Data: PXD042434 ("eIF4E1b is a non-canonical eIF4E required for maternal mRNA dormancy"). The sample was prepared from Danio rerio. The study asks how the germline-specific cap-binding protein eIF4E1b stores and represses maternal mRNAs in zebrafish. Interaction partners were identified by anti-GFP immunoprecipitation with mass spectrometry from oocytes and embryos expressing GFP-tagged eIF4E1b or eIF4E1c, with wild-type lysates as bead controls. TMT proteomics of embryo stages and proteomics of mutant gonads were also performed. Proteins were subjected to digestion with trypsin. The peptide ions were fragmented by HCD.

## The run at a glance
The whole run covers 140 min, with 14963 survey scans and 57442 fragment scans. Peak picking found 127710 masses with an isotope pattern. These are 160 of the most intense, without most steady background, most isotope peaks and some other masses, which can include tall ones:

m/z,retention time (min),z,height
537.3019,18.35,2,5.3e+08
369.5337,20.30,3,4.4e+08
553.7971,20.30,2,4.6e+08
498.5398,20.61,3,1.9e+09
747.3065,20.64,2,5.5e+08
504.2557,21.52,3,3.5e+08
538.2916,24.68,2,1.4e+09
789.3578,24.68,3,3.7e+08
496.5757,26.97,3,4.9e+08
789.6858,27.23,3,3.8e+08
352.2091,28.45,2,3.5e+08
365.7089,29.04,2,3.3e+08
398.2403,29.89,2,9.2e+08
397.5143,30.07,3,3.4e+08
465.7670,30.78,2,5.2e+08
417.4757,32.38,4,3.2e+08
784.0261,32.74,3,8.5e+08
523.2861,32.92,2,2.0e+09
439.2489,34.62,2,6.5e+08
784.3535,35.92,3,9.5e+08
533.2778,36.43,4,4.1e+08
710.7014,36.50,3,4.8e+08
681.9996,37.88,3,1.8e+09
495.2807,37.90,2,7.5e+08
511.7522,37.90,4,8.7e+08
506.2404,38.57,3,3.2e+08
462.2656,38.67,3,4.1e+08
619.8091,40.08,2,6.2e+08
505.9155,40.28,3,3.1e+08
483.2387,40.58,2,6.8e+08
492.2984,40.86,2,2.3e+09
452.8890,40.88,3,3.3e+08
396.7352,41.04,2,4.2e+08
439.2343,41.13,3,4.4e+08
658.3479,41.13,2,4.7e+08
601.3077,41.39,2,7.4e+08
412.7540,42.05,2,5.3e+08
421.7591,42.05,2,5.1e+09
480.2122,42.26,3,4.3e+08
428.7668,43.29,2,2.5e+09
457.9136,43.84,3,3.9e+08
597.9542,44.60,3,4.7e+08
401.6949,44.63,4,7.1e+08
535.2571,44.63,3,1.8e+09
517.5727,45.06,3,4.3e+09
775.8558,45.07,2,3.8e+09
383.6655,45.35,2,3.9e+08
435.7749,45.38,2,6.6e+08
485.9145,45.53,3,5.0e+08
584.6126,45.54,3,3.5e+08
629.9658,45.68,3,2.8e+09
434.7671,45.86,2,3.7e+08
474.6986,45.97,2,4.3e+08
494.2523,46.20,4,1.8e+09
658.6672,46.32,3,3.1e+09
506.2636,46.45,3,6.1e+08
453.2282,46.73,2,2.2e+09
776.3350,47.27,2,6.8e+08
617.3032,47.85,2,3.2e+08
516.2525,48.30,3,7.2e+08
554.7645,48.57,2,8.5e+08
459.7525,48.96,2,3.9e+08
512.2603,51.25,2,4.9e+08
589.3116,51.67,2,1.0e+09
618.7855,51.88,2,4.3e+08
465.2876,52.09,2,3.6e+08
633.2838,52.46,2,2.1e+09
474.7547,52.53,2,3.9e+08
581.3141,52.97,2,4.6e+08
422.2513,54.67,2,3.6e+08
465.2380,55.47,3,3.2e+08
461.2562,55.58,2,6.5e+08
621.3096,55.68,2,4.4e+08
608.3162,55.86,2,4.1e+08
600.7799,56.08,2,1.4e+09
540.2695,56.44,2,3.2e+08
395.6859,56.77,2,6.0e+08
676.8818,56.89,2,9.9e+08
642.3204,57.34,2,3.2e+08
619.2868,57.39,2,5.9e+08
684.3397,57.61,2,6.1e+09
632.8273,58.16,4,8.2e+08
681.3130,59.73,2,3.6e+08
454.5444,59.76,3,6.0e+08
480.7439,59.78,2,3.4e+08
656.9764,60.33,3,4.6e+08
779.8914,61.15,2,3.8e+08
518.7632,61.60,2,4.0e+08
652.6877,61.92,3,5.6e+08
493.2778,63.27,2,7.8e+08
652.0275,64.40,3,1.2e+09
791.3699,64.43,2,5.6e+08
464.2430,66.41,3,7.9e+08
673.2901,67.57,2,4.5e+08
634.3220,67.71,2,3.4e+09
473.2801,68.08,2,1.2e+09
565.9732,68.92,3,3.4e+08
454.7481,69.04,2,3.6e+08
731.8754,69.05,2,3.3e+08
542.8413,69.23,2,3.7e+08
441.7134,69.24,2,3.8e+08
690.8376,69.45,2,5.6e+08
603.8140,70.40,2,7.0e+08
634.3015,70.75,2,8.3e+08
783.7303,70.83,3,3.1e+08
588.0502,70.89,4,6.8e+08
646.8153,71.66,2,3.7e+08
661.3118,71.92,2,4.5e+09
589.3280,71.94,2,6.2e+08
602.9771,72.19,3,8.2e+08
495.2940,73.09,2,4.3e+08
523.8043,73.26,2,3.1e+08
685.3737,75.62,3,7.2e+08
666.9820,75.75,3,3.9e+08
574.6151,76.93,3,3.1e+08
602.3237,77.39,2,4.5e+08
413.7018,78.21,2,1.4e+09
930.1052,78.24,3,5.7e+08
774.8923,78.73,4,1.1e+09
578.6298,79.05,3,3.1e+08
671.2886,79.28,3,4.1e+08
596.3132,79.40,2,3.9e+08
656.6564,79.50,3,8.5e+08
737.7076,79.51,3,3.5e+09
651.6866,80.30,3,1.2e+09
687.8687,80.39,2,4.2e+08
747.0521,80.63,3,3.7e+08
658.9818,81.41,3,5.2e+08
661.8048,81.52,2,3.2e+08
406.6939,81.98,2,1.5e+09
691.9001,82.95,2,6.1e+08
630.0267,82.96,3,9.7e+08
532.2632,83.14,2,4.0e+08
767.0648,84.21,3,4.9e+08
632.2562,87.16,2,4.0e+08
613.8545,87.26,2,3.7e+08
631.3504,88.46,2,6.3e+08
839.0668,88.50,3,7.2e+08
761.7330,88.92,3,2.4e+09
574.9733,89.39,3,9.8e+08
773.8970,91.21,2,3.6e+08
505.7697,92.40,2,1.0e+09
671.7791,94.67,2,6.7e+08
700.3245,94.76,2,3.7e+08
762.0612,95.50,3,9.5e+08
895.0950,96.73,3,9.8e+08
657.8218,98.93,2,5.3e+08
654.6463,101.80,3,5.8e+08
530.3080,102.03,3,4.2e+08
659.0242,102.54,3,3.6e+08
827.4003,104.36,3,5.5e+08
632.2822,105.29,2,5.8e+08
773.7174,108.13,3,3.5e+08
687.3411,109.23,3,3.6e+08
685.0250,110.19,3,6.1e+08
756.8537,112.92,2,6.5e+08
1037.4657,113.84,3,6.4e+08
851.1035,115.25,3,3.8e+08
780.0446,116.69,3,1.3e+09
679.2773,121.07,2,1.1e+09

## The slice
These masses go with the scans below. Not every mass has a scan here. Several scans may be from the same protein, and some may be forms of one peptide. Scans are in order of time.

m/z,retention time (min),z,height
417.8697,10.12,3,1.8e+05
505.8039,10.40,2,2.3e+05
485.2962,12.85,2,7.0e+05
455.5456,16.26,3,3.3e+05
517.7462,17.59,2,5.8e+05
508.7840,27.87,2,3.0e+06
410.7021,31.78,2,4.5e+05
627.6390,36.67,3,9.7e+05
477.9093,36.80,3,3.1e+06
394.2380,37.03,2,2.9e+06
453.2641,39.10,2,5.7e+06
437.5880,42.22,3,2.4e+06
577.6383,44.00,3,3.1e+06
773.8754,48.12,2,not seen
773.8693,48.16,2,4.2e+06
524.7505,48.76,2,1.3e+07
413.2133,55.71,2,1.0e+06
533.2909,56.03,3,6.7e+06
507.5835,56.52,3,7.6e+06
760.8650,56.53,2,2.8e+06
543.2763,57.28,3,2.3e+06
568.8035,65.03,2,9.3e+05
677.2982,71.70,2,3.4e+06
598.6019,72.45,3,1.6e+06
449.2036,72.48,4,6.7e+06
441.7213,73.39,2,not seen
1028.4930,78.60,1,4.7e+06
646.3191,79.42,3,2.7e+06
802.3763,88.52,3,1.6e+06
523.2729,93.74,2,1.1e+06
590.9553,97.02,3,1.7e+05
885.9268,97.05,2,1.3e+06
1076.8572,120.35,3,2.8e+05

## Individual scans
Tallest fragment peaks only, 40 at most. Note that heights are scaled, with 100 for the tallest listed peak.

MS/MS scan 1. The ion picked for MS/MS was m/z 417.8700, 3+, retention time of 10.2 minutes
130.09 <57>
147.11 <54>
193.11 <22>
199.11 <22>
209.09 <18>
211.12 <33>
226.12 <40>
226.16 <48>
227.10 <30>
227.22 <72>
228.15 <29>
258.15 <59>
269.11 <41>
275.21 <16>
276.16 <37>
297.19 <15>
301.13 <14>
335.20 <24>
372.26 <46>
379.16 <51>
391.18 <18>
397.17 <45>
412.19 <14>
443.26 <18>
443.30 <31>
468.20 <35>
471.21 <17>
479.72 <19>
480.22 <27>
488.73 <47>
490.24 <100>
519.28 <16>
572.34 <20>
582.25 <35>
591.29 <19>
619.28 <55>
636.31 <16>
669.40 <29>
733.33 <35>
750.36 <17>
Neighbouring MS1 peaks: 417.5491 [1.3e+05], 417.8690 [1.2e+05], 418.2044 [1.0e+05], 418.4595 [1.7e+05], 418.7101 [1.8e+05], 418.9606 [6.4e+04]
Annotation:
b4	490.24
y2-H2O	258.15
y1-NH3	130.09
b5	619.28
y1	147.11
b8^2+	488.73
y2	276.16
b6	733.33
b2-NH3	211.12
b2	228.15
b8-NH3^2+	480.22
a5	591.29
b8-H2O^2+	479.72
y3	391.18
y4	519.28
p-NH3^3+	412.19
Best match: ARFDENKDEK - 99%
From: NADH dehydrogenase [ubiquinone] 1 beta subcomplex subunit 9 (ndufb9, Q567Y4)
Probable second peptide in the scan: HMQANPEAPKK [z=3] - b2 269.11, y2 275.21, y3 372.26, b3 397.17, y4 443.30, b4 468.20, y5 572.34, b5 582.25, y6 669.40

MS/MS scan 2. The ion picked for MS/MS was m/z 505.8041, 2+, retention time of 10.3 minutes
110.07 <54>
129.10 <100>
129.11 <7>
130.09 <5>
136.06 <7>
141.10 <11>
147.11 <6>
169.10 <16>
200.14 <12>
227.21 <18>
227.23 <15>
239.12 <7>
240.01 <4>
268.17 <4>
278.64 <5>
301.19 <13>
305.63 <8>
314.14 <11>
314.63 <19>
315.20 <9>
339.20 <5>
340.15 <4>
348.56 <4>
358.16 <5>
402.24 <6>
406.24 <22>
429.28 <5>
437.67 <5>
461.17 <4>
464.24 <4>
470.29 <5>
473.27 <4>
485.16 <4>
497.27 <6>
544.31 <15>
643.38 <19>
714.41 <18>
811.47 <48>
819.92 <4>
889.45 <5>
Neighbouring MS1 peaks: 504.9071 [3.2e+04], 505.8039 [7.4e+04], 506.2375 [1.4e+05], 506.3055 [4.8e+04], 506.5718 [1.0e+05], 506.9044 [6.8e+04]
Annotation:
y1-H2O	129.10
y9	811.47
y9^2+	406.24
y7	643.38
y8	714.41
y6	544.31
b2	200.14
y3	315.20
internal PAVAAS	497.27
y1	147.11
y4	402.24
y1-NH3	130.09
internal PAVA	339.20
y10^2+	470.29
y5	473.27
internal PAV	268.17
Best match: AKPAVAASPAK - 99%
From: H1 histone family, member X (h1-10, Q802U8)

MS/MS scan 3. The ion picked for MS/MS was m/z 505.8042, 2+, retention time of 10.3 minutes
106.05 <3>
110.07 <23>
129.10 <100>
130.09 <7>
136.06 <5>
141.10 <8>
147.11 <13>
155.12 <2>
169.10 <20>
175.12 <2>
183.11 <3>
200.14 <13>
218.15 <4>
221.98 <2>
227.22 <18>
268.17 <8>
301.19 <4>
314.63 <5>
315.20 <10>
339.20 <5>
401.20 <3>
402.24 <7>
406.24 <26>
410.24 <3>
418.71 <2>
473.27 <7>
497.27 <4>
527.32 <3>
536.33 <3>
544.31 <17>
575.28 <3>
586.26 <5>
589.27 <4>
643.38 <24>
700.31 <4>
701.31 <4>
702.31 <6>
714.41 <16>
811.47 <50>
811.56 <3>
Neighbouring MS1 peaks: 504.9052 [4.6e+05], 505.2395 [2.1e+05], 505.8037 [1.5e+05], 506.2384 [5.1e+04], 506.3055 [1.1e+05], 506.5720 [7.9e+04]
The same precursor as scan 2 and at about the same time. Recurring here: scan 2's y3, y4, y5, y6, y7, y8, y9 and y9^2+.
Annotation:
y1-H2O	129.10
y9	811.47
y9^2+	406.24
y7	643.38
internal PA	169.10
y6	544.31
y8	714.41
y1	147.11
b2	200.14
y3	315.20
internal PAV	268.17
internal PA-CO	141.10
y4	402.24
y1-NH3	130.09
y5	473.27
internal PAVA	339.20
internal PAVAAS	497.27
y2	218.15
internal PAVAA	410.24
b2-NH3	183.11
Best match: AKPAVAASPAK - 99%
From: H1 histone family, member X (h1-10, Q802U8)

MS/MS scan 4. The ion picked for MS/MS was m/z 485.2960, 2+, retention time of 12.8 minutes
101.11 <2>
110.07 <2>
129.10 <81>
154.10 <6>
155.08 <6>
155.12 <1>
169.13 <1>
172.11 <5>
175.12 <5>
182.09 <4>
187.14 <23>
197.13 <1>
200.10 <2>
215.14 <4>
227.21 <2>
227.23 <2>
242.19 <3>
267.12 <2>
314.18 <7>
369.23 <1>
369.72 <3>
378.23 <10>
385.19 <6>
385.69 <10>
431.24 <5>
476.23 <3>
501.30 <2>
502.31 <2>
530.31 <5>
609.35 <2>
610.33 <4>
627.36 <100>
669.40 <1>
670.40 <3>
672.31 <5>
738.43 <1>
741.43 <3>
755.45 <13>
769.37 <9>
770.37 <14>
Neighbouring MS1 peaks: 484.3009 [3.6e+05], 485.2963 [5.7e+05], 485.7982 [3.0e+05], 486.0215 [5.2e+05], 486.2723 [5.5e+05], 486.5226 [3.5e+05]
Annotation:
y6	627.36
a2	187.14
y7	755.45
y7^2+	378.23
y6^2+	314.18
y1	175.12
internal QA-CO	172.11
y5	530.31
y4	431.24
y6-NH3	610.33
b2	215.14
internal LK	242.19
y7-NH3^2+	369.72
imm(K)	101.11
internal QA	200.10
y7-NH3	738.43
b2-H2O	197.13
Best match: TLKPVGQAR - 90%
From: Tudor domain-containing 6-like isoform X1 (tdrd6b, A0AC58HQ71)

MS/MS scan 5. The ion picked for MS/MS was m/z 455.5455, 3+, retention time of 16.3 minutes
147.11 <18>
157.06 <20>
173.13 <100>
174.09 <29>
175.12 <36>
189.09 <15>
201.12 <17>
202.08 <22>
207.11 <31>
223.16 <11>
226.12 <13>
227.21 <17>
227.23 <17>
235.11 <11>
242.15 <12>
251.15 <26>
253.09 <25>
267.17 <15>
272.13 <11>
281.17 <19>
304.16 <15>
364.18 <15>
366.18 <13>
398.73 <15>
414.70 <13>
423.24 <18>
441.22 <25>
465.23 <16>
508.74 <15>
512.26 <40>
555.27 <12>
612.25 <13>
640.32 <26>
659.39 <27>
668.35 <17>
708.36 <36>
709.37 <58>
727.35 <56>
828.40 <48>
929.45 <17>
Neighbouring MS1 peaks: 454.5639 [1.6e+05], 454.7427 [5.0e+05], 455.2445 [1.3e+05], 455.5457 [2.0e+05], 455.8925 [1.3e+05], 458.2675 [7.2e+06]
Annotation:
y6	727.35
y7	828.40
y4	512.26
y1	175.12
a2	174.09
y5	640.32
y3	441.22
b2	202.08
y8	929.45
y8^2+	465.23
y6^2+	364.18
y9^2+	508.74
y2	304.16
y7^2+	414.70
Best match: NSFSTTSQAHER - 99%
From: Tudor domain-containing 6-like isoform X1 (tdrd6b, A0AC58HQ71)

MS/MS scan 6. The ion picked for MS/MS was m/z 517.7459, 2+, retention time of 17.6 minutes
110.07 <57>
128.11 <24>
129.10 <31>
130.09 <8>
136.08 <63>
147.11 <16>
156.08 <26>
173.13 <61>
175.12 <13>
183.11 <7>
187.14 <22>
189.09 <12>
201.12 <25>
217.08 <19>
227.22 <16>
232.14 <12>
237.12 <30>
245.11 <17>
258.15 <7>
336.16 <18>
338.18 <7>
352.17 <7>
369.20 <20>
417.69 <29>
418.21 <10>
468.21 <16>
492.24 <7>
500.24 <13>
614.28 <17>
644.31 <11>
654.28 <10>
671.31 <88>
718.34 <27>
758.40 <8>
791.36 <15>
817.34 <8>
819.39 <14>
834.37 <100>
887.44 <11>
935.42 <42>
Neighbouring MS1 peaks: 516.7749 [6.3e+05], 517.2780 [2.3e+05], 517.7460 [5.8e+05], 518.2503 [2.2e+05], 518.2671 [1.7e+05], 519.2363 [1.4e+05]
Annotation:
y7	834.37
y6	671.31
imm(Y)	136.08
a2	173.13
imm(H)	110.07
y8	935.42
y7^2+	417.69
b2	201.12
y3	369.20
y6^2+	336.16
y5	614.28
y8^2+	468.21
y4	500.24
y1	175.12
y2	232.14
y6-NH3	654.28
y7-NH3	817.34
b2-H2O	183.11
y3-NH3	352.17
Best match: VTYGNMHGR - 99%
From: Tudor domain-containing 6-like isoform X1 (tdrd6b, A0AC58HQ71)

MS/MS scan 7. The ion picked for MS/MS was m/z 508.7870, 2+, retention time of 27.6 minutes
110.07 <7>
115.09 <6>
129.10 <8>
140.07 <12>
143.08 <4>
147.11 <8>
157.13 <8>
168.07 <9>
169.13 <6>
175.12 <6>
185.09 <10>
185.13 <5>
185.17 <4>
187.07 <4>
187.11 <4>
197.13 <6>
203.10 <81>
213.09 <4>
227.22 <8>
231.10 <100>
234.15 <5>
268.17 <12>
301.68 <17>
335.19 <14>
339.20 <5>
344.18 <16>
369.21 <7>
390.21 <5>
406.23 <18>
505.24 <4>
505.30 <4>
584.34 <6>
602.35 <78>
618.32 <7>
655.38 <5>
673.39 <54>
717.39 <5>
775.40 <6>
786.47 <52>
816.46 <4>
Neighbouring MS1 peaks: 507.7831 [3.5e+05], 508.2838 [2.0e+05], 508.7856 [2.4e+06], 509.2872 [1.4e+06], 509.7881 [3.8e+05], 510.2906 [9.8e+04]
Annotation:
b2	231.10
a2	203.10
y6	602.35
y7	673.39
y8	786.47
y4	406.23
y6^2+	301.68
b3	344.18
y3	335.19
internal APV	268.17
internal IA-CO	157.13
y1-H2O	129.10
y1	147.11
internal PVAT	369.21
internal PV	197.13
internal PV-CO	169.13
y6-H2O	584.34
y2	234.15
internal IA	185.13
y7-H2O	655.38
internal APVA	339.20
b2-H2O	213.09
y5	505.30
Best match: TEIAPVATSK - 99%
From: Coatomer subunit gamma-2 (copg2, Q9PUE4)

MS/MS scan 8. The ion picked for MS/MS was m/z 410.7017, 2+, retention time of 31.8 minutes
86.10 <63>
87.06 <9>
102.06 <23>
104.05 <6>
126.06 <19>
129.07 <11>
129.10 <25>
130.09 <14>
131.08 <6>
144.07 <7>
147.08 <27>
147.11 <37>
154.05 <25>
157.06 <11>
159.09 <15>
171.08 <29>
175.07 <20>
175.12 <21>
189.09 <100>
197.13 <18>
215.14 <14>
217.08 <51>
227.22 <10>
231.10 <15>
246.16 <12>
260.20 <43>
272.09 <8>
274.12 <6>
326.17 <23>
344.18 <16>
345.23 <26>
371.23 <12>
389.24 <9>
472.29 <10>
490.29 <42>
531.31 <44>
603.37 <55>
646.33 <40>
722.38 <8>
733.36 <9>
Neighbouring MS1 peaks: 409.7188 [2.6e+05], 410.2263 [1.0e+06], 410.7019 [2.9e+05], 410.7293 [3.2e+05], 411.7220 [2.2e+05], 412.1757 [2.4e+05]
Annotation:
y4	531.31
y5	646.33
a2	147.08
y3	345.23
y1	175.12
b2	175.07
imm(W)	159.09
y2	246.16
b2-H2O	157.06
b3-H2O	272.09
Best match: SSDWVAR - 99%
From: Tudor domain-containing 6-like isoform X1 (tdrd6b, A0AC58HQ71)

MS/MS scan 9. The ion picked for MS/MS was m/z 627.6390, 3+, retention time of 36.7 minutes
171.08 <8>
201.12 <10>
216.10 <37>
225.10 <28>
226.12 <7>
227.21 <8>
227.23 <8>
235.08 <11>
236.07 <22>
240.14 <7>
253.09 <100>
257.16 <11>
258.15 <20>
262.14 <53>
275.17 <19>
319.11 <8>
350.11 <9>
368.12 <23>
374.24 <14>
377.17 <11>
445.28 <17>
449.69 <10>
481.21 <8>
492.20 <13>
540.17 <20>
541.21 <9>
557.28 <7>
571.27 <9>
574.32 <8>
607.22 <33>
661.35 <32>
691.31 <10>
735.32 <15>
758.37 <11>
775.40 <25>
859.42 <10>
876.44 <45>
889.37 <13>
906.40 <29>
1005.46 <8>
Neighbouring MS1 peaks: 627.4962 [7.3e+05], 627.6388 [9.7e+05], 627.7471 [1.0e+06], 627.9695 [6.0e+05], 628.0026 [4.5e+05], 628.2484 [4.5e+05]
Annotation:
y8	876.44
b2	216.10
y6	661.35
b9	906.40
y7	775.40
y2-NH3	258.15
y2	275.17
y4	445.28
y3	374.24
b9-NH3	889.37
y2-H2O	257.16
y7-NH3	758.37
y8-NH3	859.42
y5	574.32
b10	1005.46
Best match: TNAGKDDFGVTNSEAVQK - 99%
From: Tudor domain-containing 6-like isoform X1 (tdrd6b, A0AC58HQ71)

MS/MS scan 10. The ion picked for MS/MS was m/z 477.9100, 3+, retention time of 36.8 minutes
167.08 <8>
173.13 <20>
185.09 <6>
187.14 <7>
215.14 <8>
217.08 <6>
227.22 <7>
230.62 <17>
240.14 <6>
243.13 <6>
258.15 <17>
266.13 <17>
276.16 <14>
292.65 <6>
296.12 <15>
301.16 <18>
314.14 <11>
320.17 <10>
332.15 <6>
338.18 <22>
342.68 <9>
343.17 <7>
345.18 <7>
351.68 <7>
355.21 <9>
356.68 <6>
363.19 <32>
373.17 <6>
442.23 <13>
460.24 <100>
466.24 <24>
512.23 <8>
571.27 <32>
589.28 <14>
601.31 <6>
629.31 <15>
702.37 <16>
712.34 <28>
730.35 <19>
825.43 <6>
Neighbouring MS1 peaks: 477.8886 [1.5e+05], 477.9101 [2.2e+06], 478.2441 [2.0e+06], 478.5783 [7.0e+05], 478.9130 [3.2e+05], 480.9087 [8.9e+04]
Annotation:
y4	460.24
y3	363.19
y5-H2O	571.27
b6-H2O	712.34
b4	466.24
b3	338.18
a2	173.13
b6	730.35
y4^2+	230.62
y2-H2O	258.15
internal HQ	266.13
y6	702.37
b5	629.31
internal EPS-H2O	296.12
y2	276.16
y5	589.28
y4-H2O	442.23
internal EPS	314.14
b3-H2O	320.17
internal PS-H2O	167.08
internal TL	215.14
y3-H2O	345.18
internal TL-CO	187.14
internal PS	185.09
a5	601.31
internal SE	217.08
internal LE	243.13
b7-H2O	825.43
b6-H2O^2+	356.68
Best match: SLHQYTLEPSEK - 99%
From: Coatomer subunit gamma-2 (copg2, Q9PUE4)

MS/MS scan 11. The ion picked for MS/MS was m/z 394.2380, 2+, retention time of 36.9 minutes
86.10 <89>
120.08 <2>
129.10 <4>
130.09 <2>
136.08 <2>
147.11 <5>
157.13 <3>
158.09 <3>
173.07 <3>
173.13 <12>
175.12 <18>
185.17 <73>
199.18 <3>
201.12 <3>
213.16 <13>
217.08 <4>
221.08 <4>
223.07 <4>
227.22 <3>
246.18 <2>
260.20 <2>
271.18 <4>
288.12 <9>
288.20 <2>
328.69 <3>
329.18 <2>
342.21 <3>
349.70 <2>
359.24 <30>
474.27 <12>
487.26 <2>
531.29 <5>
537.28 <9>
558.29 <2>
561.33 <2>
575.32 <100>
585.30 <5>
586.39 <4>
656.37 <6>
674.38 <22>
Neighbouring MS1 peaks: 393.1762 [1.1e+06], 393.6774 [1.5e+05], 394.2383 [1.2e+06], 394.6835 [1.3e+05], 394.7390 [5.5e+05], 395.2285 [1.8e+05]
Annotation:
y5	575.32
imm(L/I)	86.10
a2	185.17
y3	359.24
y6	674.38
y1	175.12
b2	213.16
internal VT-CO	173.13
y4	474.27
internal TDA	288.12
y6-H2O	656.37
y2-NH3	271.18
internal TD	217.08
y6-H2O^2+	328.69
y1-NH3	158.09
y3-NH3	342.21
internal VT	201.12
y5-NH3	558.29
y2	288.20
y6-NH3^2+	329.18
Best match: LVTDAIR - 95%
From: H1 histone family, member X (h1-10, Q802U8)

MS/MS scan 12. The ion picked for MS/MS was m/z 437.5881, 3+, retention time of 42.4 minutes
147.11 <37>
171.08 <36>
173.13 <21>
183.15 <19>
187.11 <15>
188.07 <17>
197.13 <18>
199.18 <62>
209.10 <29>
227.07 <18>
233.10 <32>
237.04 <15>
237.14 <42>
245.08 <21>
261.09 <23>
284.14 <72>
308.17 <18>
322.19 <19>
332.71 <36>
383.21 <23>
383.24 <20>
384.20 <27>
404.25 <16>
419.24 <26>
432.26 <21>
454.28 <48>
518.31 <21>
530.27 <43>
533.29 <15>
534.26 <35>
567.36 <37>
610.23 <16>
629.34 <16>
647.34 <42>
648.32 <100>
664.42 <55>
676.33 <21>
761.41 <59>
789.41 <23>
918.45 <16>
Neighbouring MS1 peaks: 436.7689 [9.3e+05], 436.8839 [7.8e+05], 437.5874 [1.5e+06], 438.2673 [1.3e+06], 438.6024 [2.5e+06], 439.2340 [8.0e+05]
Annotation:
y6	664.42
y4	454.28
b5	647.34
y1	147.11
y5	567.36
y6^2+	332.71
b4	534.26
internal PIAH	419.24
internal PIAHV	518.31
y3	383.24
internal IAH	322.19
internal AHV	308.17
b5-H2O	629.34
b9^2+	533.29
Best match: KFEELPIAHVK - 99%
From: Small ribosomal subunit protein uS11m (mrps11, Q5VSI2)

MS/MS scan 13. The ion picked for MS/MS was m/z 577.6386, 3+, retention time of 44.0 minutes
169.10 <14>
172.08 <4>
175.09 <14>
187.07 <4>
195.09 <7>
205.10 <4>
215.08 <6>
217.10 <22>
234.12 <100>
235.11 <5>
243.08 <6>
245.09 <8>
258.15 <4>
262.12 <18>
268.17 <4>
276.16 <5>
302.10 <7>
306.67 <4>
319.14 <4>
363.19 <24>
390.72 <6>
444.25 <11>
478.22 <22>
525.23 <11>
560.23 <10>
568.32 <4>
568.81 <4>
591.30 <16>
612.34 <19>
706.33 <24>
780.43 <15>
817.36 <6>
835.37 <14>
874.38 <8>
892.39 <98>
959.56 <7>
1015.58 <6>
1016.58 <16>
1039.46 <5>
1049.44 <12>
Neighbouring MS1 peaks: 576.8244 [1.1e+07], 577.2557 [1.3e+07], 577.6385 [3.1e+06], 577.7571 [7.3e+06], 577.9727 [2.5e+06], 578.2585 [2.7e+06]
Annotation:
y6	612.34
y8	780.43
b2	169.10
y4	444.25
y8^2+	390.72
y2	276.16
y5^2+	258.15
b3	268.17
y6^2+	306.67
Best match: PAVVEESAPAPAPAPAEK - 90%
From: H1 histone family, member X (h1-10, Q802U8)
Probable second peptide in the scan: NFGEDIDSEK [z=2] - b2 262.12, b3 319.14, y3 363.19, y4 478.22, y5 591.30, y6 706.33, y7 835.37, y8 892.39, y9 1039.46

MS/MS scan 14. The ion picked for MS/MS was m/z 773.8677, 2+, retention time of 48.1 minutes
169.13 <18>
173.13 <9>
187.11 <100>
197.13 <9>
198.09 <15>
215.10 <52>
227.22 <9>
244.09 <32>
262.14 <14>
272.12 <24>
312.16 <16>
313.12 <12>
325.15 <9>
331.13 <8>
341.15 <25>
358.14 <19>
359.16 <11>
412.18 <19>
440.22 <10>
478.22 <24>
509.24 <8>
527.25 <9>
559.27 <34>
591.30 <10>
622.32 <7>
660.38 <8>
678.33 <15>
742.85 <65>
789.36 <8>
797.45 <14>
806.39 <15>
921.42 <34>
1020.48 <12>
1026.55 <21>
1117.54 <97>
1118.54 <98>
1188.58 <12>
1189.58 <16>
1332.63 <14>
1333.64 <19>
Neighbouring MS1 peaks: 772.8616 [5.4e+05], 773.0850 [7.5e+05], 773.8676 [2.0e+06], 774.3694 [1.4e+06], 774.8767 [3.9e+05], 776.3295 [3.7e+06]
Annotation:
a2	187.11
y10 M+1	1118.54
y10	1117.54
b2	215.10
y10^2+	559.27
y8	921.42
internal DQ	244.09
b4-H2O	341.15
b3	272.12
y4	478.22
y13 M+1	1333.64
b5-H2O	412.18
internal PV-CO	169.13
internal PVD	312.16
y11 M+1	1189.58
y6	678.33
y7	806.39
y13	1332.63
y2	262.14
y11	1188.58
internal DQS-H2O	313.12
y9	1020.48
b4	359.16
internal PVDQ	440.22
y5	591.30
internal PV	197.13
b6	527.25
y7-NH3	789.36
internal DQS	331.13
b6-H2O	509.24
Best match: DVGSAPVDQSISEDK - 99%
From: Tudor domain-containing 6-like isoform X1 (tdrd6b, A0AC58HQ71)

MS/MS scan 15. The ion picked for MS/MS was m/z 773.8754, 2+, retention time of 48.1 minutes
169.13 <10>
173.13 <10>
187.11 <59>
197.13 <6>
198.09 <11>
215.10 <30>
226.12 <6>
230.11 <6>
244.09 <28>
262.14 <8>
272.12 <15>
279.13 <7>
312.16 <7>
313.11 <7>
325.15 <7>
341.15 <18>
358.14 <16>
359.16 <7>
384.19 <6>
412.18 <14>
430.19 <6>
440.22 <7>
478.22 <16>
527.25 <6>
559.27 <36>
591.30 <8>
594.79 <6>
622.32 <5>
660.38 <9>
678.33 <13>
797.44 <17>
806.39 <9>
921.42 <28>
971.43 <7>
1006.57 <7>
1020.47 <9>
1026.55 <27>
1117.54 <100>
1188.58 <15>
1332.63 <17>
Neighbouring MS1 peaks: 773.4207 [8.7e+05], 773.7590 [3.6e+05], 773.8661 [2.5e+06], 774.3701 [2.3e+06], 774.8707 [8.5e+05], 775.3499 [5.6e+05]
Same precursor as scan 14 and at about the same time. Shared peaks include scan 14's y5, y6, y7, y8, y10, y10^2+, y11 and y13.
Annotation:
y10	1117.54
a2	187.11
y10^2+	559.27
b2	215.10
internal DQ	244.09
y8	921.42
b4-H2O	341.15
y13	1332.63
y4	478.22
b3	272.12
y11	1188.58
b5-H2O	412.18
y6	678.33
internal PV-CO	169.13
y7	806.39
y2	262.14
y5	591.30
internal PVD	312.16
internal PVDQ	440.22
b4	359.16
b6	527.25
internal PV	197.13
y11^2+	594.79
b5	430.19
Best match: DVGSAPVDQSISEDK - 90%
From: Tudor domain-containing 6-like isoform X1 (tdrd6b, A0AC58HQ71)

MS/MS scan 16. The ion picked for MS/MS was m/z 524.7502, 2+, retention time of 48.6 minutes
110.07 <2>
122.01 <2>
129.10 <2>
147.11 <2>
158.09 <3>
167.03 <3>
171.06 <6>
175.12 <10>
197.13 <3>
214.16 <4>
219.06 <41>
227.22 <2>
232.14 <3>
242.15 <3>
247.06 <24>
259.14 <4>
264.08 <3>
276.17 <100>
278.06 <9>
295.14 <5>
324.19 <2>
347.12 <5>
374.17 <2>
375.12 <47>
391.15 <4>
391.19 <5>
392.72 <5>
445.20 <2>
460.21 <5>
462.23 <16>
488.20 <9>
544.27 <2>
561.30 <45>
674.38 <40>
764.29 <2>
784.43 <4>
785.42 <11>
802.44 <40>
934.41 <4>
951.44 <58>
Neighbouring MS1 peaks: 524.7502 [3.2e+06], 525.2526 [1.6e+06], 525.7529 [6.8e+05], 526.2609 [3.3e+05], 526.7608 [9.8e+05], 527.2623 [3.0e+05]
Annotation:
y2	276.17
y8	951.44
b3	375.12
y5	561.30
a2	219.06
y6	674.38
y7	802.44
b2	247.06
y4	462.23
y7-NH3	785.42
y1	175.12
internal C[+45.9877]Q	278.06
b4	488.20
a3	347.12
y7-H2O^2+	392.72
y3	391.19
a4	460.21
internal QI-CO	214.16
y2-NH3	259.14
y7-H2O	784.43
y8-NH3	934.41
internal C[+45.9877]QI	391.15
y1-NH3	158.09
internal QI	242.15
y3-NH3	374.17
y4-NH3	445.20
y5-NH3	544.27
Best match: PC[+45.9877]QIVADTR - 90%
From: Elongation factor 2b (eef2b, Q6P3J5)

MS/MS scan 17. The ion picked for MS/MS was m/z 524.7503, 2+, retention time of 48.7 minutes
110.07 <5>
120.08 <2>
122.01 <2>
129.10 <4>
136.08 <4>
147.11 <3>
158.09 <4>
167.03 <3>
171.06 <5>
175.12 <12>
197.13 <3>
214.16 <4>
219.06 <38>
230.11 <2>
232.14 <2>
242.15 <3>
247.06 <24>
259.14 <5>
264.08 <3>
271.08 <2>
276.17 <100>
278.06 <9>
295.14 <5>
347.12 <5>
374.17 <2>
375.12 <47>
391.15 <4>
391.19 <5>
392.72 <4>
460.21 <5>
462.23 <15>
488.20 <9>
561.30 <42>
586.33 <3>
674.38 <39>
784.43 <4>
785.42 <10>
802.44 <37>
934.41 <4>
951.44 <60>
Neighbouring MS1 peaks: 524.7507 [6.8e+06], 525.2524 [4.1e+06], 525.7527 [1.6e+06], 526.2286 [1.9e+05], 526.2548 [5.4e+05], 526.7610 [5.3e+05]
Same precursor as scan 16 and at about the same time. The peaks in common include that scan's y1, y2, y3, y4, y5, y6, y7 and y8.
Annotation:
y2	276.17
y8	951.44
b3	375.12
y5	561.30
y6	674.38
a2	219.06
y7	802.44
b2	247.06
y4	462.23
y1	175.12
y7-NH3	785.42
internal C[+45.9877]Q	278.06
b4	488.20
y3	391.19
a4	460.21
a3	347.12
y2-NH3	259.14
y7-H2O^2+	392.72
y1-NH3	158.09
internal C[+45.9877]QI	391.15
internal QI-CO	214.16
y8-NH3	934.41
y7-H2O	784.43
internal QI	242.15
y3-NH3	374.17
Best match: PC[+45.9877]QIVADTR - 90%
From: Elongation factor 2b (eef2b, Q6P3J5)

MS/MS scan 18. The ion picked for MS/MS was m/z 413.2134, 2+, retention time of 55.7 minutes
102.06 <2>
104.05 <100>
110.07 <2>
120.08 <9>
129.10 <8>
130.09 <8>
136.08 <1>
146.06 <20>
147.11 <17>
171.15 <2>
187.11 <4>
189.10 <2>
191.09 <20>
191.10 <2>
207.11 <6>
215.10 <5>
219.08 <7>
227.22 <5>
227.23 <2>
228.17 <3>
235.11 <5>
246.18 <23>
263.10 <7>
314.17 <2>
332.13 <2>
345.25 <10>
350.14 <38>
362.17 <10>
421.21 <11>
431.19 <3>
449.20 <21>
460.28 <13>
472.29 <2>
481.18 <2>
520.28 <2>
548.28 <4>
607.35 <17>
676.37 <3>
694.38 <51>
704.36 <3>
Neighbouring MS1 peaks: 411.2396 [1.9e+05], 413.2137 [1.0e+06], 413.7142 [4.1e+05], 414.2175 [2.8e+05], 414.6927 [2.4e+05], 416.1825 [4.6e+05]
Annotation:
imm(M)	104.05
y6	694.38
internal SFD	350.14
y2	246.18
internal SFDV	449.20
a2	191.09
y1	147.11
y5	607.35
y4	460.28
internal FDV	362.17
y3	345.25
imm(F)	120.08
y1-H2O	129.10
y1-NH3	130.09
b2	219.08
internal FD	263.10
internal SF-CO	207.11
internal SF	235.11
internal DV	215.10
internal DV-CO	187.11
y6-H2O	676.37
y2-H2O	228.17
b4	481.18
internal DVV	314.17
internal SFD-H2O	332.13
Best match: MSFDVVK - 99%
From: Coatomer subunit gamma-2 (copg2, Q9PUE4)

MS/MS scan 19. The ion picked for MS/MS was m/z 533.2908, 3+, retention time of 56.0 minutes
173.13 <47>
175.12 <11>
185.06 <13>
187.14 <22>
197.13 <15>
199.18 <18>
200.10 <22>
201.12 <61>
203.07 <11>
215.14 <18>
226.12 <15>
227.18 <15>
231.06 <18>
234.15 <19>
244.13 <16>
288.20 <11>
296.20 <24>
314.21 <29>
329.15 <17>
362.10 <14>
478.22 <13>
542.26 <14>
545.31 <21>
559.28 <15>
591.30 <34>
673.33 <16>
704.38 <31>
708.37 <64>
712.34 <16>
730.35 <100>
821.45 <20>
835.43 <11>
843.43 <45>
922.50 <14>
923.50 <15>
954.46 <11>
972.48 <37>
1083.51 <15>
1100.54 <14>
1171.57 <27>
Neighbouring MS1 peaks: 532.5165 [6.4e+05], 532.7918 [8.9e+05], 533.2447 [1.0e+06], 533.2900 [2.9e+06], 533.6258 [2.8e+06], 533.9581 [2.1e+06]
Annotation:
y7	730.35
b2	201.12
a2	173.13
y8	843.43
y9	972.48
b3	314.21
y11	1171.57
b3-H2O	296.20
internal AQ	200.10
internal LL-CO	199.18
internal AQE	329.15
y6	673.33
y7-H2O	712.34
internal LL	227.18
y5	559.28
y10-NH3	1083.51
y5-NH3	542.26
y10	1100.54
y9-H2O	954.46
Best match: ISLLAQEIGNSSHTK - 99%
From: Tudor domain-containing 6-like isoform X1 (tdrd6b, A0AC58HQ71)

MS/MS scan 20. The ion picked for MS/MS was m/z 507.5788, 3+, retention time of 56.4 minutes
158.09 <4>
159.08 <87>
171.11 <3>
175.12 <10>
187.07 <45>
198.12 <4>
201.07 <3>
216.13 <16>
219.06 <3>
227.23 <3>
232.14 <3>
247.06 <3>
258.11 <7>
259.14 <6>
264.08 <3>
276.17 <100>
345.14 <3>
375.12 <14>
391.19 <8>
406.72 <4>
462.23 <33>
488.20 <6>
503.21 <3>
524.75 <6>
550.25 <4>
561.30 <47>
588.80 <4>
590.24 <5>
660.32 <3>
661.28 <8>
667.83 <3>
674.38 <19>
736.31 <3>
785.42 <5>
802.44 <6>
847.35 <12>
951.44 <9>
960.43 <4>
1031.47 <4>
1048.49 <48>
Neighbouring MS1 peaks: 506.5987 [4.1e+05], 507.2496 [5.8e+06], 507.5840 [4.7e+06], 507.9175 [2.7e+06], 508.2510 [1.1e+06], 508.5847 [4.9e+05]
Against scan 17, this peptide measures about 472.23 Da heavier. The peaks in common include that scan's y1, y2, y3, y4, y5, y6, y7 and y8. Moved by the same mass: scan 17's b3 to 847.35 (b8 here), b4 to 960.43 (b9 here).
Annotation:
y2	276.17
a2	159.08
y9	1048.49
y5	561.30
b2	187.07
y4	462.23
y6	674.38
internal SK	216.13
internal PC[+45.9877]Q	375.12
b8	847.35
y1	175.12
y8	951.44
y3	391.19
b3	258.11
internal PC[+45.9877]QI	488.20
y7	802.44
y9^2+	524.75
y2-NH3	259.14
y7-NH3	785.42
y10^2+	588.80
internal SK-H2O	198.12
y9-NH3	1031.47
y1-NH3	158.09
b9	960.43
internal PC[+45.9877]	247.06
y12^2+	667.83
internal PC[+45.9877]-CO	219.06
b4	345.14
internal VA	171.11
internal KPC[+45.9877]Q	503.21
Best match: DAASKPC[+45.9877]QIVADTR - 90%
From: Elongation factor 2b (eef2b, Q6P3J5)

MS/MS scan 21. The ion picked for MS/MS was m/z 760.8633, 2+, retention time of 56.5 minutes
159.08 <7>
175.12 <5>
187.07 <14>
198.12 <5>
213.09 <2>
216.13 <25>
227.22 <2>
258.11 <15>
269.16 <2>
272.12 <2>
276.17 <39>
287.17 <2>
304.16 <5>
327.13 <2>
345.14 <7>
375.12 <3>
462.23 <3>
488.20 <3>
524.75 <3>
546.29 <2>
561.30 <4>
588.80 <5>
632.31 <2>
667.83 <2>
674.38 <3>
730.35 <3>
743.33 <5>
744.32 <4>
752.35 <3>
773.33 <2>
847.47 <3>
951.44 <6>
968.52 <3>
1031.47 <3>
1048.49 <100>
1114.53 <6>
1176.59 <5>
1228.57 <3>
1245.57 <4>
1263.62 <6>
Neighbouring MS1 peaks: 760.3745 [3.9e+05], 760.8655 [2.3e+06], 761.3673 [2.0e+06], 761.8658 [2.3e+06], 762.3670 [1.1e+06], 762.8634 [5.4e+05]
The same neutral mass as scan 20, in a different charge state and at about the same time. The peaks in common include that scan's y4, y5, y6, y8, y9, y9^2+, y10^2+ and y12^2+.
Annotation:
y9	1048.49
y2	276.17
internal SK	216.13
b3	258.11
b2	187.07
a2	159.08
b4	345.14
y11	1263.62
y8	951.44
internal SK-H2O	198.12
y1	175.12
y10^2+	588.80
y10	1176.59
y5	561.30
b12	1245.57
internal PC[+45.9877]QI	488.20
y6	674.38
internal PC[+45.9877]Q	375.12
y9^2+	524.75
y9-NH3	1031.47
y4	462.23
p-NH3^2+	752.35
internal ASK-H2O	269.16
internal ASK	287.17
b4-H2O	327.13
y11^2+	632.31
y12^2+	667.83
Best match: DAASKPC[+45.9877]QIVADTR - 90%
From: Elongation factor 2b (eef2b, Q6P3J5)

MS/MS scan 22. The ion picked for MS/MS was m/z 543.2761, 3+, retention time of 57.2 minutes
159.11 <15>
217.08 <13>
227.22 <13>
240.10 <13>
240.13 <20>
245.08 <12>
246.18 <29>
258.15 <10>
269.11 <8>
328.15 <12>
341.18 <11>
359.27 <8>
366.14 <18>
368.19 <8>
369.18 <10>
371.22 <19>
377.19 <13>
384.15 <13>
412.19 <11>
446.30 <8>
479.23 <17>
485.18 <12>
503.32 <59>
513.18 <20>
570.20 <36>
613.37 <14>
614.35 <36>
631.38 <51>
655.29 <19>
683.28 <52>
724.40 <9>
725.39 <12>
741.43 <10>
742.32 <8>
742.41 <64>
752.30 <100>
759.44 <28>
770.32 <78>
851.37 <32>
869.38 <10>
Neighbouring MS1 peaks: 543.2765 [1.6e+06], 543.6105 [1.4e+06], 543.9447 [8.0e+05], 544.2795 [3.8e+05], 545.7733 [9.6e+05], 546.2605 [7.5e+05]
Annotation:
b7-H2O	752.30
b7	770.32
y7-NH3	742.41
y5	503.32
b6	683.28
y6	631.38
y6-NH3	614.35
b5	570.20
b8-H2O	851.37
y2	246.18
y7	759.44
b4	513.18
internal GLS-H2O	240.13
a6	655.29
y7-H2O^2+	371.22
y6-H2O	613.37
a2	217.08
a4	485.18
b2	245.08
internal GLS	258.15
y7-H2O	741.43
b8	869.38
internal MH	269.11
a7	742.32
y3	359.27
y4	446.30
Best match: DEMHGLSVQQGSLVK - 99%
From: Tudor domain-containing 6-like isoform X1 (tdrd6b, A0AC58HQ71)

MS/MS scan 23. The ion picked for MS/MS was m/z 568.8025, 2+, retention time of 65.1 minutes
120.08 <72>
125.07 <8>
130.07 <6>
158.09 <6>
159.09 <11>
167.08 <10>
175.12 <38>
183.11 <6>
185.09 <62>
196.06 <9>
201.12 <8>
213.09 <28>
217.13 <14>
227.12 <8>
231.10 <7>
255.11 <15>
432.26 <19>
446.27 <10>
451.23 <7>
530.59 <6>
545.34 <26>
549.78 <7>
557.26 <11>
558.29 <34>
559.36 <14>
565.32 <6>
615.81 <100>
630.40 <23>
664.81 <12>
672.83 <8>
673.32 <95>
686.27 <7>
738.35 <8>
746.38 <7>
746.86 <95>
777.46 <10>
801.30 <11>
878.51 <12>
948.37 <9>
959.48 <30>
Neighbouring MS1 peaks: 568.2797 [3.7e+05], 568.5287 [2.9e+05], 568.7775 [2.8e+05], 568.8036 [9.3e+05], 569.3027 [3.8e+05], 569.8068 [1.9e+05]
Annotation:
b6-H2O	673.32
imm(F)	120.08
y1	175.12
y6	630.40
y5	559.36
y8	878.51
y7	777.46
y4	446.27
a2	231.10
y1-NH3	158.09
Best match: EETFALATVR - 99%
From: Coatomer subunit gamma-2 (copg2, Q9PUE4)

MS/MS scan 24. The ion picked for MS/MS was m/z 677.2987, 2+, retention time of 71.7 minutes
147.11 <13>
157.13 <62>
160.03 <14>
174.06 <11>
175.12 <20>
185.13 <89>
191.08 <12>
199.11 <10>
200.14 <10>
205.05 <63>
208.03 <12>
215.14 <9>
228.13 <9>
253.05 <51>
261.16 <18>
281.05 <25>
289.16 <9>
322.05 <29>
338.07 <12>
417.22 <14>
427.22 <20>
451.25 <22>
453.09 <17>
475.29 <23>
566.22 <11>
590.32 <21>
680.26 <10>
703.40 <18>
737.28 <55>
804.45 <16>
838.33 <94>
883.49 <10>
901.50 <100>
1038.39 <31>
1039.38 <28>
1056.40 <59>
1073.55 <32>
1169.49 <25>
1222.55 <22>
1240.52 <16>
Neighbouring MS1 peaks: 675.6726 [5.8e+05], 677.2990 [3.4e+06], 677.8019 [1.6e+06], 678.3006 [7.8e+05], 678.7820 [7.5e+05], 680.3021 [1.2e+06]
Annotation:
y8	901.50
a2	253.05
y10	1073.55
internal C[+45.9877]GD	322.05
b2	281.05
y4	475.29
y8^2+	451.25
y11	1222.55
y5	590.32
internal DPTL	427.22
y2	261.16
y6	703.40
b4	453.09
y7	804.45
y1	147.11
b3	338.07
y8-H2O	883.49
Best match: MC[+45.9877]GDPTLDTLNK - 90%
From: Tudor domain-containing 6-like isoform X1 (tdrd6b, A0AC58HQ71)

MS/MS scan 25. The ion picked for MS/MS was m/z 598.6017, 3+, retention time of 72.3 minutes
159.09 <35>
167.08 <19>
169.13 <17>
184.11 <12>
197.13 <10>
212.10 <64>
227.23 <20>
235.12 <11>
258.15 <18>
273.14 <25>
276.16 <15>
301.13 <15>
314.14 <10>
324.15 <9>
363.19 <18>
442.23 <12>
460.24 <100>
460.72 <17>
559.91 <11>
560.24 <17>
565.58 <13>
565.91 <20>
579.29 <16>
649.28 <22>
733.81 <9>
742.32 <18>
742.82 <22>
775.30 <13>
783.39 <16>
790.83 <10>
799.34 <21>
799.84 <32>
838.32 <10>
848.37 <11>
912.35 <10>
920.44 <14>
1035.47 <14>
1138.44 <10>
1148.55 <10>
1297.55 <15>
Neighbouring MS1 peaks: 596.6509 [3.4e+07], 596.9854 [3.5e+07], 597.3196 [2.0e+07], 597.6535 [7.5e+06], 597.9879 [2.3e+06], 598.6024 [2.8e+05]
Annotation:
y4	460.24
internal PN	212.10
imm(W)	159.09
y12^2+ M+1	799.84
internal NW-CO	273.14
y10^2+	649.28
y11^2+ M+1	742.82
y12^2+	799.34
y13^3+ M+1	565.91
y11^2+	742.32
y2-H2O	258.15
y3	363.19
a2	169.13
y7^2+	460.72
y6	783.39
y5-H2O	579.29
internal NW	301.13
y10	1297.55
y2	276.16
y8	1035.47
y7	920.44
internal PNWC[+45.9877]LD	775.30
y13^3+	565.58
internal PN-CO	184.11
y4-H2O	442.23
internal HP	235.12
y12-NH3^2+	790.83
internal PSE	314.14
y9	1148.55
b2	197.13
y11-NH3^2+	733.81
internal HW	324.15
Best match: VPNWC[+45.9877]LDHWHPSEK - 90%
From: NADH dehydrogenase [ubiquinone] 1 beta subcomplex subunit 9 (ndufb9, Q567Y4)

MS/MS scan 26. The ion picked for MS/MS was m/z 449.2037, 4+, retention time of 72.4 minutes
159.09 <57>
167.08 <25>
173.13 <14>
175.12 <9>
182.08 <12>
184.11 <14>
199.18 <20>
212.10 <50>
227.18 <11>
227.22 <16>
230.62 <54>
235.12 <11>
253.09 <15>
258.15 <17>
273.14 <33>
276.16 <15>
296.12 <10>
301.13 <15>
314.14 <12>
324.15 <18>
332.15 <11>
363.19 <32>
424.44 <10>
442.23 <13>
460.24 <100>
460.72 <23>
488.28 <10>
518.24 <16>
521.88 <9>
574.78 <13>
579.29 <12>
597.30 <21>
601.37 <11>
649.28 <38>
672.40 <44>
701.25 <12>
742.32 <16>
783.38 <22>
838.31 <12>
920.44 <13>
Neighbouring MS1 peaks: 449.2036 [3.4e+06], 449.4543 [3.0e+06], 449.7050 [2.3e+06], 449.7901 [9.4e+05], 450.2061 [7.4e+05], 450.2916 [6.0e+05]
Same neutral mass as scan 25, at another charge and at about the same time. Recurring here: that scan's y2, y3, y4, y6, y7, y7^2+, y10^2+ and y11^2+.
Annotation:
y4	460.24
imm(W)	159.09
y4^2+	230.62
internal PN	212.10
y10^2+	649.28
internal NW-CO	273.14
y3	363.19
y7^2+	460.72
y6	783.38
y5	597.30
internal HW	324.15
y2-H2O	258.15
y11^2+	742.32
y8^2+	518.24
internal NW	301.13
y2	276.16
internal DH	253.09
internal PN-CO	184.11
y9^2+	574.78
y4-H2O	442.23
y7	920.44
internal PSE	314.14
y5-H2O	579.29
internal HP	235.12
internal PSE-H2O	296.12
y13^4+	424.44
Best match: VPNWC[+45.9877]LDHWHPSEK - 90%
From: NADH dehydrogenase [ubiquinone] 1 beta subcomplex subunit 9 (ndufb9, Q567Y4)

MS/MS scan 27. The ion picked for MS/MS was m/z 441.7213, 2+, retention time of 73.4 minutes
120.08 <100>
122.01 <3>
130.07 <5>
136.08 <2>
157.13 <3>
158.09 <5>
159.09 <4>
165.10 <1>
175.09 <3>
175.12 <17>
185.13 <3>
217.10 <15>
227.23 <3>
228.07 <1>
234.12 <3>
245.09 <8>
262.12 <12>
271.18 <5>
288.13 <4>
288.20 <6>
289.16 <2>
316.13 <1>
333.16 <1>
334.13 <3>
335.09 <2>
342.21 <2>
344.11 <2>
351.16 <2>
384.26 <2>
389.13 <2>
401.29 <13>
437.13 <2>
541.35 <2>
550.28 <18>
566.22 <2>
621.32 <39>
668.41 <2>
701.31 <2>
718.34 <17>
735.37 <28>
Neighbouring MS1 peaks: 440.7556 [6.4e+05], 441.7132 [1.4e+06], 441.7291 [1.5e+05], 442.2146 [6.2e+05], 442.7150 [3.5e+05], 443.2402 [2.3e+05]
Annotation:
imm(F)	120.08
y5	621.32
y6	735.37
y4	550.28
y6-NH3	718.34
y1	175.12
y3	401.29
b2	262.12
b2-NH3	245.09
y2	288.20
y2-NH3	271.18
y1-NH3	158.09
a2	234.12
internal AC[+45.9877]L	334.13
y3-NH3	384.26
internal NAC[+45.9877]	335.09
b3-NH3	316.13
b3	333.16
Best match: FNAC[+45.9877]LLR - 90%
From: NADH dehydrogenase [ubiquinone] 1 beta subcomplex subunit 9 (ndufb9, Q567Y4)

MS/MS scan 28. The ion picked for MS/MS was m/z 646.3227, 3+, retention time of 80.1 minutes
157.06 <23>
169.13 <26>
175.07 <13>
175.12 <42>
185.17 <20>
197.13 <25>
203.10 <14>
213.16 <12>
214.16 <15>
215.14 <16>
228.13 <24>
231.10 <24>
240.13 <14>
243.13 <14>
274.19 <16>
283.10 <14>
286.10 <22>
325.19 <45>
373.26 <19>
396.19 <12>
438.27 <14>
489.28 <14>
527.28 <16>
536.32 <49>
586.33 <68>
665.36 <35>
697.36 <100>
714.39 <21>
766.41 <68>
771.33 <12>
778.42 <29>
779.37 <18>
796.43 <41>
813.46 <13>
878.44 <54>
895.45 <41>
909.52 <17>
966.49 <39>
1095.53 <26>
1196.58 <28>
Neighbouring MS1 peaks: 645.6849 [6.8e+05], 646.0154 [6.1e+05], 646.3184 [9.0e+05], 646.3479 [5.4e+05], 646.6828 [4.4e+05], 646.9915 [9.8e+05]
Annotation:
y6	766.41
y4	536.32
internal PVQ	325.19
y1	175.12
y7	895.45
y8	966.49
y5	665.36
y10	1196.58
internal PV-CO	169.13
y9	1095.53
internal PV	197.13
internal VQ	228.13
internal TE	231.10
b2-H2O	157.06
b3-H2O	286.10
y3	373.26
y2	274.19
internal LT	215.14
internal TE-CO	203.10
internal PVQL	438.27
b2	175.07
Best match: SSEPVQLTEAETEYVVR - 99%
From: Coatomer subunit gamma-2 (copg2, Q9PUE4)

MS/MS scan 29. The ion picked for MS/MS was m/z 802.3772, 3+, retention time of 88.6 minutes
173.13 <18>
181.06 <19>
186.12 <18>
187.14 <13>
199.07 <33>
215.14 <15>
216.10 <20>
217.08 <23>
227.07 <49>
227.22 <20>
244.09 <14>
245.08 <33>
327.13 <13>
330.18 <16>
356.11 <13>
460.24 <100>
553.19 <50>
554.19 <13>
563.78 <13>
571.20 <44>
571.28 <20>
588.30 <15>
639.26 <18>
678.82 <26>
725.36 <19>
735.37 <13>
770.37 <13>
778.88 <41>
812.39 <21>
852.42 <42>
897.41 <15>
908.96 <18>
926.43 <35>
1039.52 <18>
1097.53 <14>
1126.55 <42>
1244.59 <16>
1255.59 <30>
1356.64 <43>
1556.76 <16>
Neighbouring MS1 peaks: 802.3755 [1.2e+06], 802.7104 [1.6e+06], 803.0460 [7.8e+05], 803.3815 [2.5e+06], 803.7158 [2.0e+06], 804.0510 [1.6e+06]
Annotation:
y4	460.24
b2-H2O	227.07
b5-H2O	571.20
y12	1356.64
y15^2+	852.42
y10	1126.55
y14^2+	778.88
y8	926.43
b2	245.08
y11	1255.59
y12^2+	678.82
a2	217.08
y7	812.39
internal NT	216.10
y5-NH3	571.28
y6	725.36
y16^2+	908.96
y9	1039.52
y14	1556.76
internal TL	215.14
y5	588.30
internal EN	244.09
y10^2+	563.78
internal TL-CO	187.14
y13^2+	735.37
b3-H2O	356.11
y14-NH3^2+	770.37
Best match: EDENTLFSLTESLNSHQPSEK - 99%
From: Tudor domain-containing 6-like isoform X1 (tdrd6b, A0AC58HQ71)

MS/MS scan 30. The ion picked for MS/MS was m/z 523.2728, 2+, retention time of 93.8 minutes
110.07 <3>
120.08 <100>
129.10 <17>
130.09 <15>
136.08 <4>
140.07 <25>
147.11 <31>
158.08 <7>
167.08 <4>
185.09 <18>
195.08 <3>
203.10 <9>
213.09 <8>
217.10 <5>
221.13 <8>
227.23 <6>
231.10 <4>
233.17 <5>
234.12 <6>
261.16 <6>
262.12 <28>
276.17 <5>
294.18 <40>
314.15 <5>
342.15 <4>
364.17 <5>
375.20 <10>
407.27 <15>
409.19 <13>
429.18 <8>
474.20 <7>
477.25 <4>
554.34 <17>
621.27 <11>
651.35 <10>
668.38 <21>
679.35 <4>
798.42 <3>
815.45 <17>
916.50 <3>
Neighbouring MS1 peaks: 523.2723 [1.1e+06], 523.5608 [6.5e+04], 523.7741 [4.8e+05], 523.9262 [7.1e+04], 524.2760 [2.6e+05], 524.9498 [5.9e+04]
Annotation:
imm(F)	120.08
y2	294.18
y1	147.11
internal FN	262.12
y5	668.38
y4	554.34
y6	815.45
y1-H2O	129.10
y3	407.27
y1-NH3	130.09
internal FNF	409.19
b5-H2O	621.27
y5-NH3	651.35
internal NFL	375.20
a2	203.10
b2-H2O	213.09
b4-H2O	474.20
internal FN-CO	234.12
internal FL	261.16
internal FL-CO	233.17
y2-H2O	276.17
b2	231.10
y7	916.50
y6-NH3	798.42
Best match: ETFNFLFK - 99%
From: Tudor domain-containing 6-like isoform X1 (tdrd6b, A0AC58HQ71)

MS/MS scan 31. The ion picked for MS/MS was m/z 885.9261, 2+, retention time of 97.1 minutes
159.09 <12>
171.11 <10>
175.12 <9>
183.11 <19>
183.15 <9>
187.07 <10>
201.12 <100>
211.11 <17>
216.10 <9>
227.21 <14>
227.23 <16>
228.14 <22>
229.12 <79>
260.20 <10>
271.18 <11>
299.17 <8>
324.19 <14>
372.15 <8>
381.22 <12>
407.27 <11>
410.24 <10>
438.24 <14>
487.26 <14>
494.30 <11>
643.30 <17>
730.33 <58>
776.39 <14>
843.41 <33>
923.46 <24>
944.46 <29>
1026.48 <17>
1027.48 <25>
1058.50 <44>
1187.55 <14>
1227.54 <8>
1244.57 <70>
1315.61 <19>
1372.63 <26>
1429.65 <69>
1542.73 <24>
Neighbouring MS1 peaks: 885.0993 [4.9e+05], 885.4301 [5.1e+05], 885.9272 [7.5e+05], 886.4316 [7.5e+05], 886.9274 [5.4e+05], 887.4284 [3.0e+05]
Annotation:
a2	201.12
b2	229.12
y11	1244.57
y14	1429.65
y6	730.33
y9	1058.50
y7	843.41
y8	944.46
y13	1372.63
y15	1542.73
internal LGG	228.14
y12	1315.61
y5	643.30
b2-H2O	211.11
y10	1187.55
b3-H2O	324.19
b5-H2O	438.24
b4-H2O	381.22
y3	407.27
y4	494.30
y2	260.20
internal GE	187.07
internal LG	171.11
internal NT	216.10
internal LGGA	299.17
internal AGEN	372.15
y11-NH3	1227.54
Best match: EVLGGAGENTLSC[+45.9877]SFIK - 90%
From: Tudor domain-containing 6-like isoform X1 (tdrd6b, A0AC58HQ71)

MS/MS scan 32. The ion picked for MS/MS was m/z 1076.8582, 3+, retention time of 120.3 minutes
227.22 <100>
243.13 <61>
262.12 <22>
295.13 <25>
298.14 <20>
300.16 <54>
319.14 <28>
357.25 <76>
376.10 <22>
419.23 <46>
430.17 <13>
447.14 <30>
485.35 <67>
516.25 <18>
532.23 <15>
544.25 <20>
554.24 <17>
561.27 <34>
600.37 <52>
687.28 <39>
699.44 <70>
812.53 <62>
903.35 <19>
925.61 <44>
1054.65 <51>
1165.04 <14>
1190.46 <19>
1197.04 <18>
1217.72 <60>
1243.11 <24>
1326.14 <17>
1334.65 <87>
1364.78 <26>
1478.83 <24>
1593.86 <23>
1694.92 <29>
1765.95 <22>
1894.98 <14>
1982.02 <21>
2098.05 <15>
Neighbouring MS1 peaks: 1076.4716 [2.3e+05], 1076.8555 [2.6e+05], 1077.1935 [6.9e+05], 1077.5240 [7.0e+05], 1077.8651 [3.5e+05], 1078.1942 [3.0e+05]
Annotation:
y24^2+	1334.65
y3	357.25
y6	699.44
y4	485.35
y7	812.53
b2	243.13
y10	1217.72
b3	300.16
y5	600.37
y9	1054.65
y8	925.61
b5	561.27
y14	1694.92
internal GFN	319.14
y11	1364.78
y12	1478.83
y13	1593.86
y15	1765.95
internal FN	262.12
y17	1982.02
b5-NH3	544.25
y24-NH3^2+	1326.14
y16	1894.98
Best match: LEGFNPSGGSWDSEATDNFYELLVDKPLK - 99%
From: Tudor domain-containing 6-like isoform X1 (tdrd6b, A0AC58HQ71)

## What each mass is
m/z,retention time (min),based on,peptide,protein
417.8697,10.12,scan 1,ARFDENKDEK,ndufb9
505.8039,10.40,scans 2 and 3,AKPAVAASPAK,h1-10
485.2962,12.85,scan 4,TLKPVGQAR,tdrd6b
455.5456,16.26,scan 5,NSFSTTSQAHER,tdrd6b
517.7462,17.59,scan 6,VTYGNMHGR,tdrd6b
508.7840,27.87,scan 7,TEIAPVATSK,copg2
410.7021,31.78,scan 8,SSDWVAR,tdrd6b
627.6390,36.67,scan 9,TNAGKDDFGVTNSEAVQK,tdrd6b
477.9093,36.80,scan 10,SLHQYTLEPSEK,copg2
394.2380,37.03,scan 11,LVTDAIR,h1-10
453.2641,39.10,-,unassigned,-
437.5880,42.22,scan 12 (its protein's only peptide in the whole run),KFEELPIAHVK,mrps11 (rests on one peptide)
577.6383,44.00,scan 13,PAVVEESAPAPAPAPAEK,h1-10
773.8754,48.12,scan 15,DVGSAPVDQSISEDK,tdrd6b
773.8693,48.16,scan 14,DVGSAPVDQSISEDK,tdrd6b
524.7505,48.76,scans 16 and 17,PC[+45.9877]QIVADTR,eef2b
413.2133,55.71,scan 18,MSFDVVK,copg2
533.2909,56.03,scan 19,ISLLAQEIGNSSHTK,tdrd6b
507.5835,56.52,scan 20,DAASKPC[+45.9877]QIVADTR,eef2b
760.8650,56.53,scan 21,DAASKPC[+45.9877]QIVADTR,eef2b
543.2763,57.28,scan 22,DEMHGLSVQQGSLVK,tdrd6b
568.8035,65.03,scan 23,EETFALATVR,copg2
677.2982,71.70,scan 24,MC[+45.9877]GDPTLDTLNK,tdrd6b
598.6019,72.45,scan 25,VPNWC[+45.9877]LDHWHPSEK,ndufb9
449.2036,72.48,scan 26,VPNWC[+45.9877]LDHWHPSEK,ndufb9
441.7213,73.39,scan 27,FNAC[+45.9877]LLR,ndufb9
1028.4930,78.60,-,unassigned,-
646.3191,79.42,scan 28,SSEPVQLTEAETEYVVR,copg2
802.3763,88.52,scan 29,EDENTLFSLTESLNSHQPSEK,tdrd6b
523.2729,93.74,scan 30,ETFNFLFK,tdrd6b
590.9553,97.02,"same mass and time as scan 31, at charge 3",EVLGGAGENTLSC[+45.9877]SFIK,tdrd6b
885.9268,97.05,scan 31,EVLGGAGENTLSC[+45.9877]SFIK,tdrd6b
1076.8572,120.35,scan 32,LEGFNPSGGSWDSEATDNFYELLVDKPLK,tdrd6b

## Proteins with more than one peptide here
- Scans 1, 25, 26 and 27: 3 peptides of NADH dehydrogenase [ubiquinone] 1 beta subcomplex subunit 9 (ndufb9, Q567Y4). These scans cover residues 35-51 and 95-108 of its 175 residues.
- Scans 2, 3, 11 and 13: 3 peptides of H1 histone family, member X (h1-10, Q802U8). These scans cover residues 2-19, 21-31 and 46-52 of its 192 residues.
- Scans 4, 5, 6, 8, 9, 14, 15, 19, 22, 24, 29, 30, 31 and 32: 13 peptides of Tudor domain-containing 6-like isoform X1 (tdrd6b, A0AC58HQ71). These scans cover residues 428-448, 718-738, 1013-1027, 1179-1196, 1270-1305, 1383-1399, 1440-1447, 1570-1598, 1654-1668 and 1786-1792 of its 1814 residues.
- Scans 7, 10, 18, 23 and 28: 5 peptides of Coatomer subunit gamma-2 (copg2, Q9PUE4). These scans cover residues 169-175, 561-572, 591-600, 632-648 and 785-794 of its 873 residues.
- Scans 16, 17, 20 and 21: 2 peptides of Elongation factor 2b (eef2b, Q6P3J5). These scans cover residues 826-839 of its 858 residues.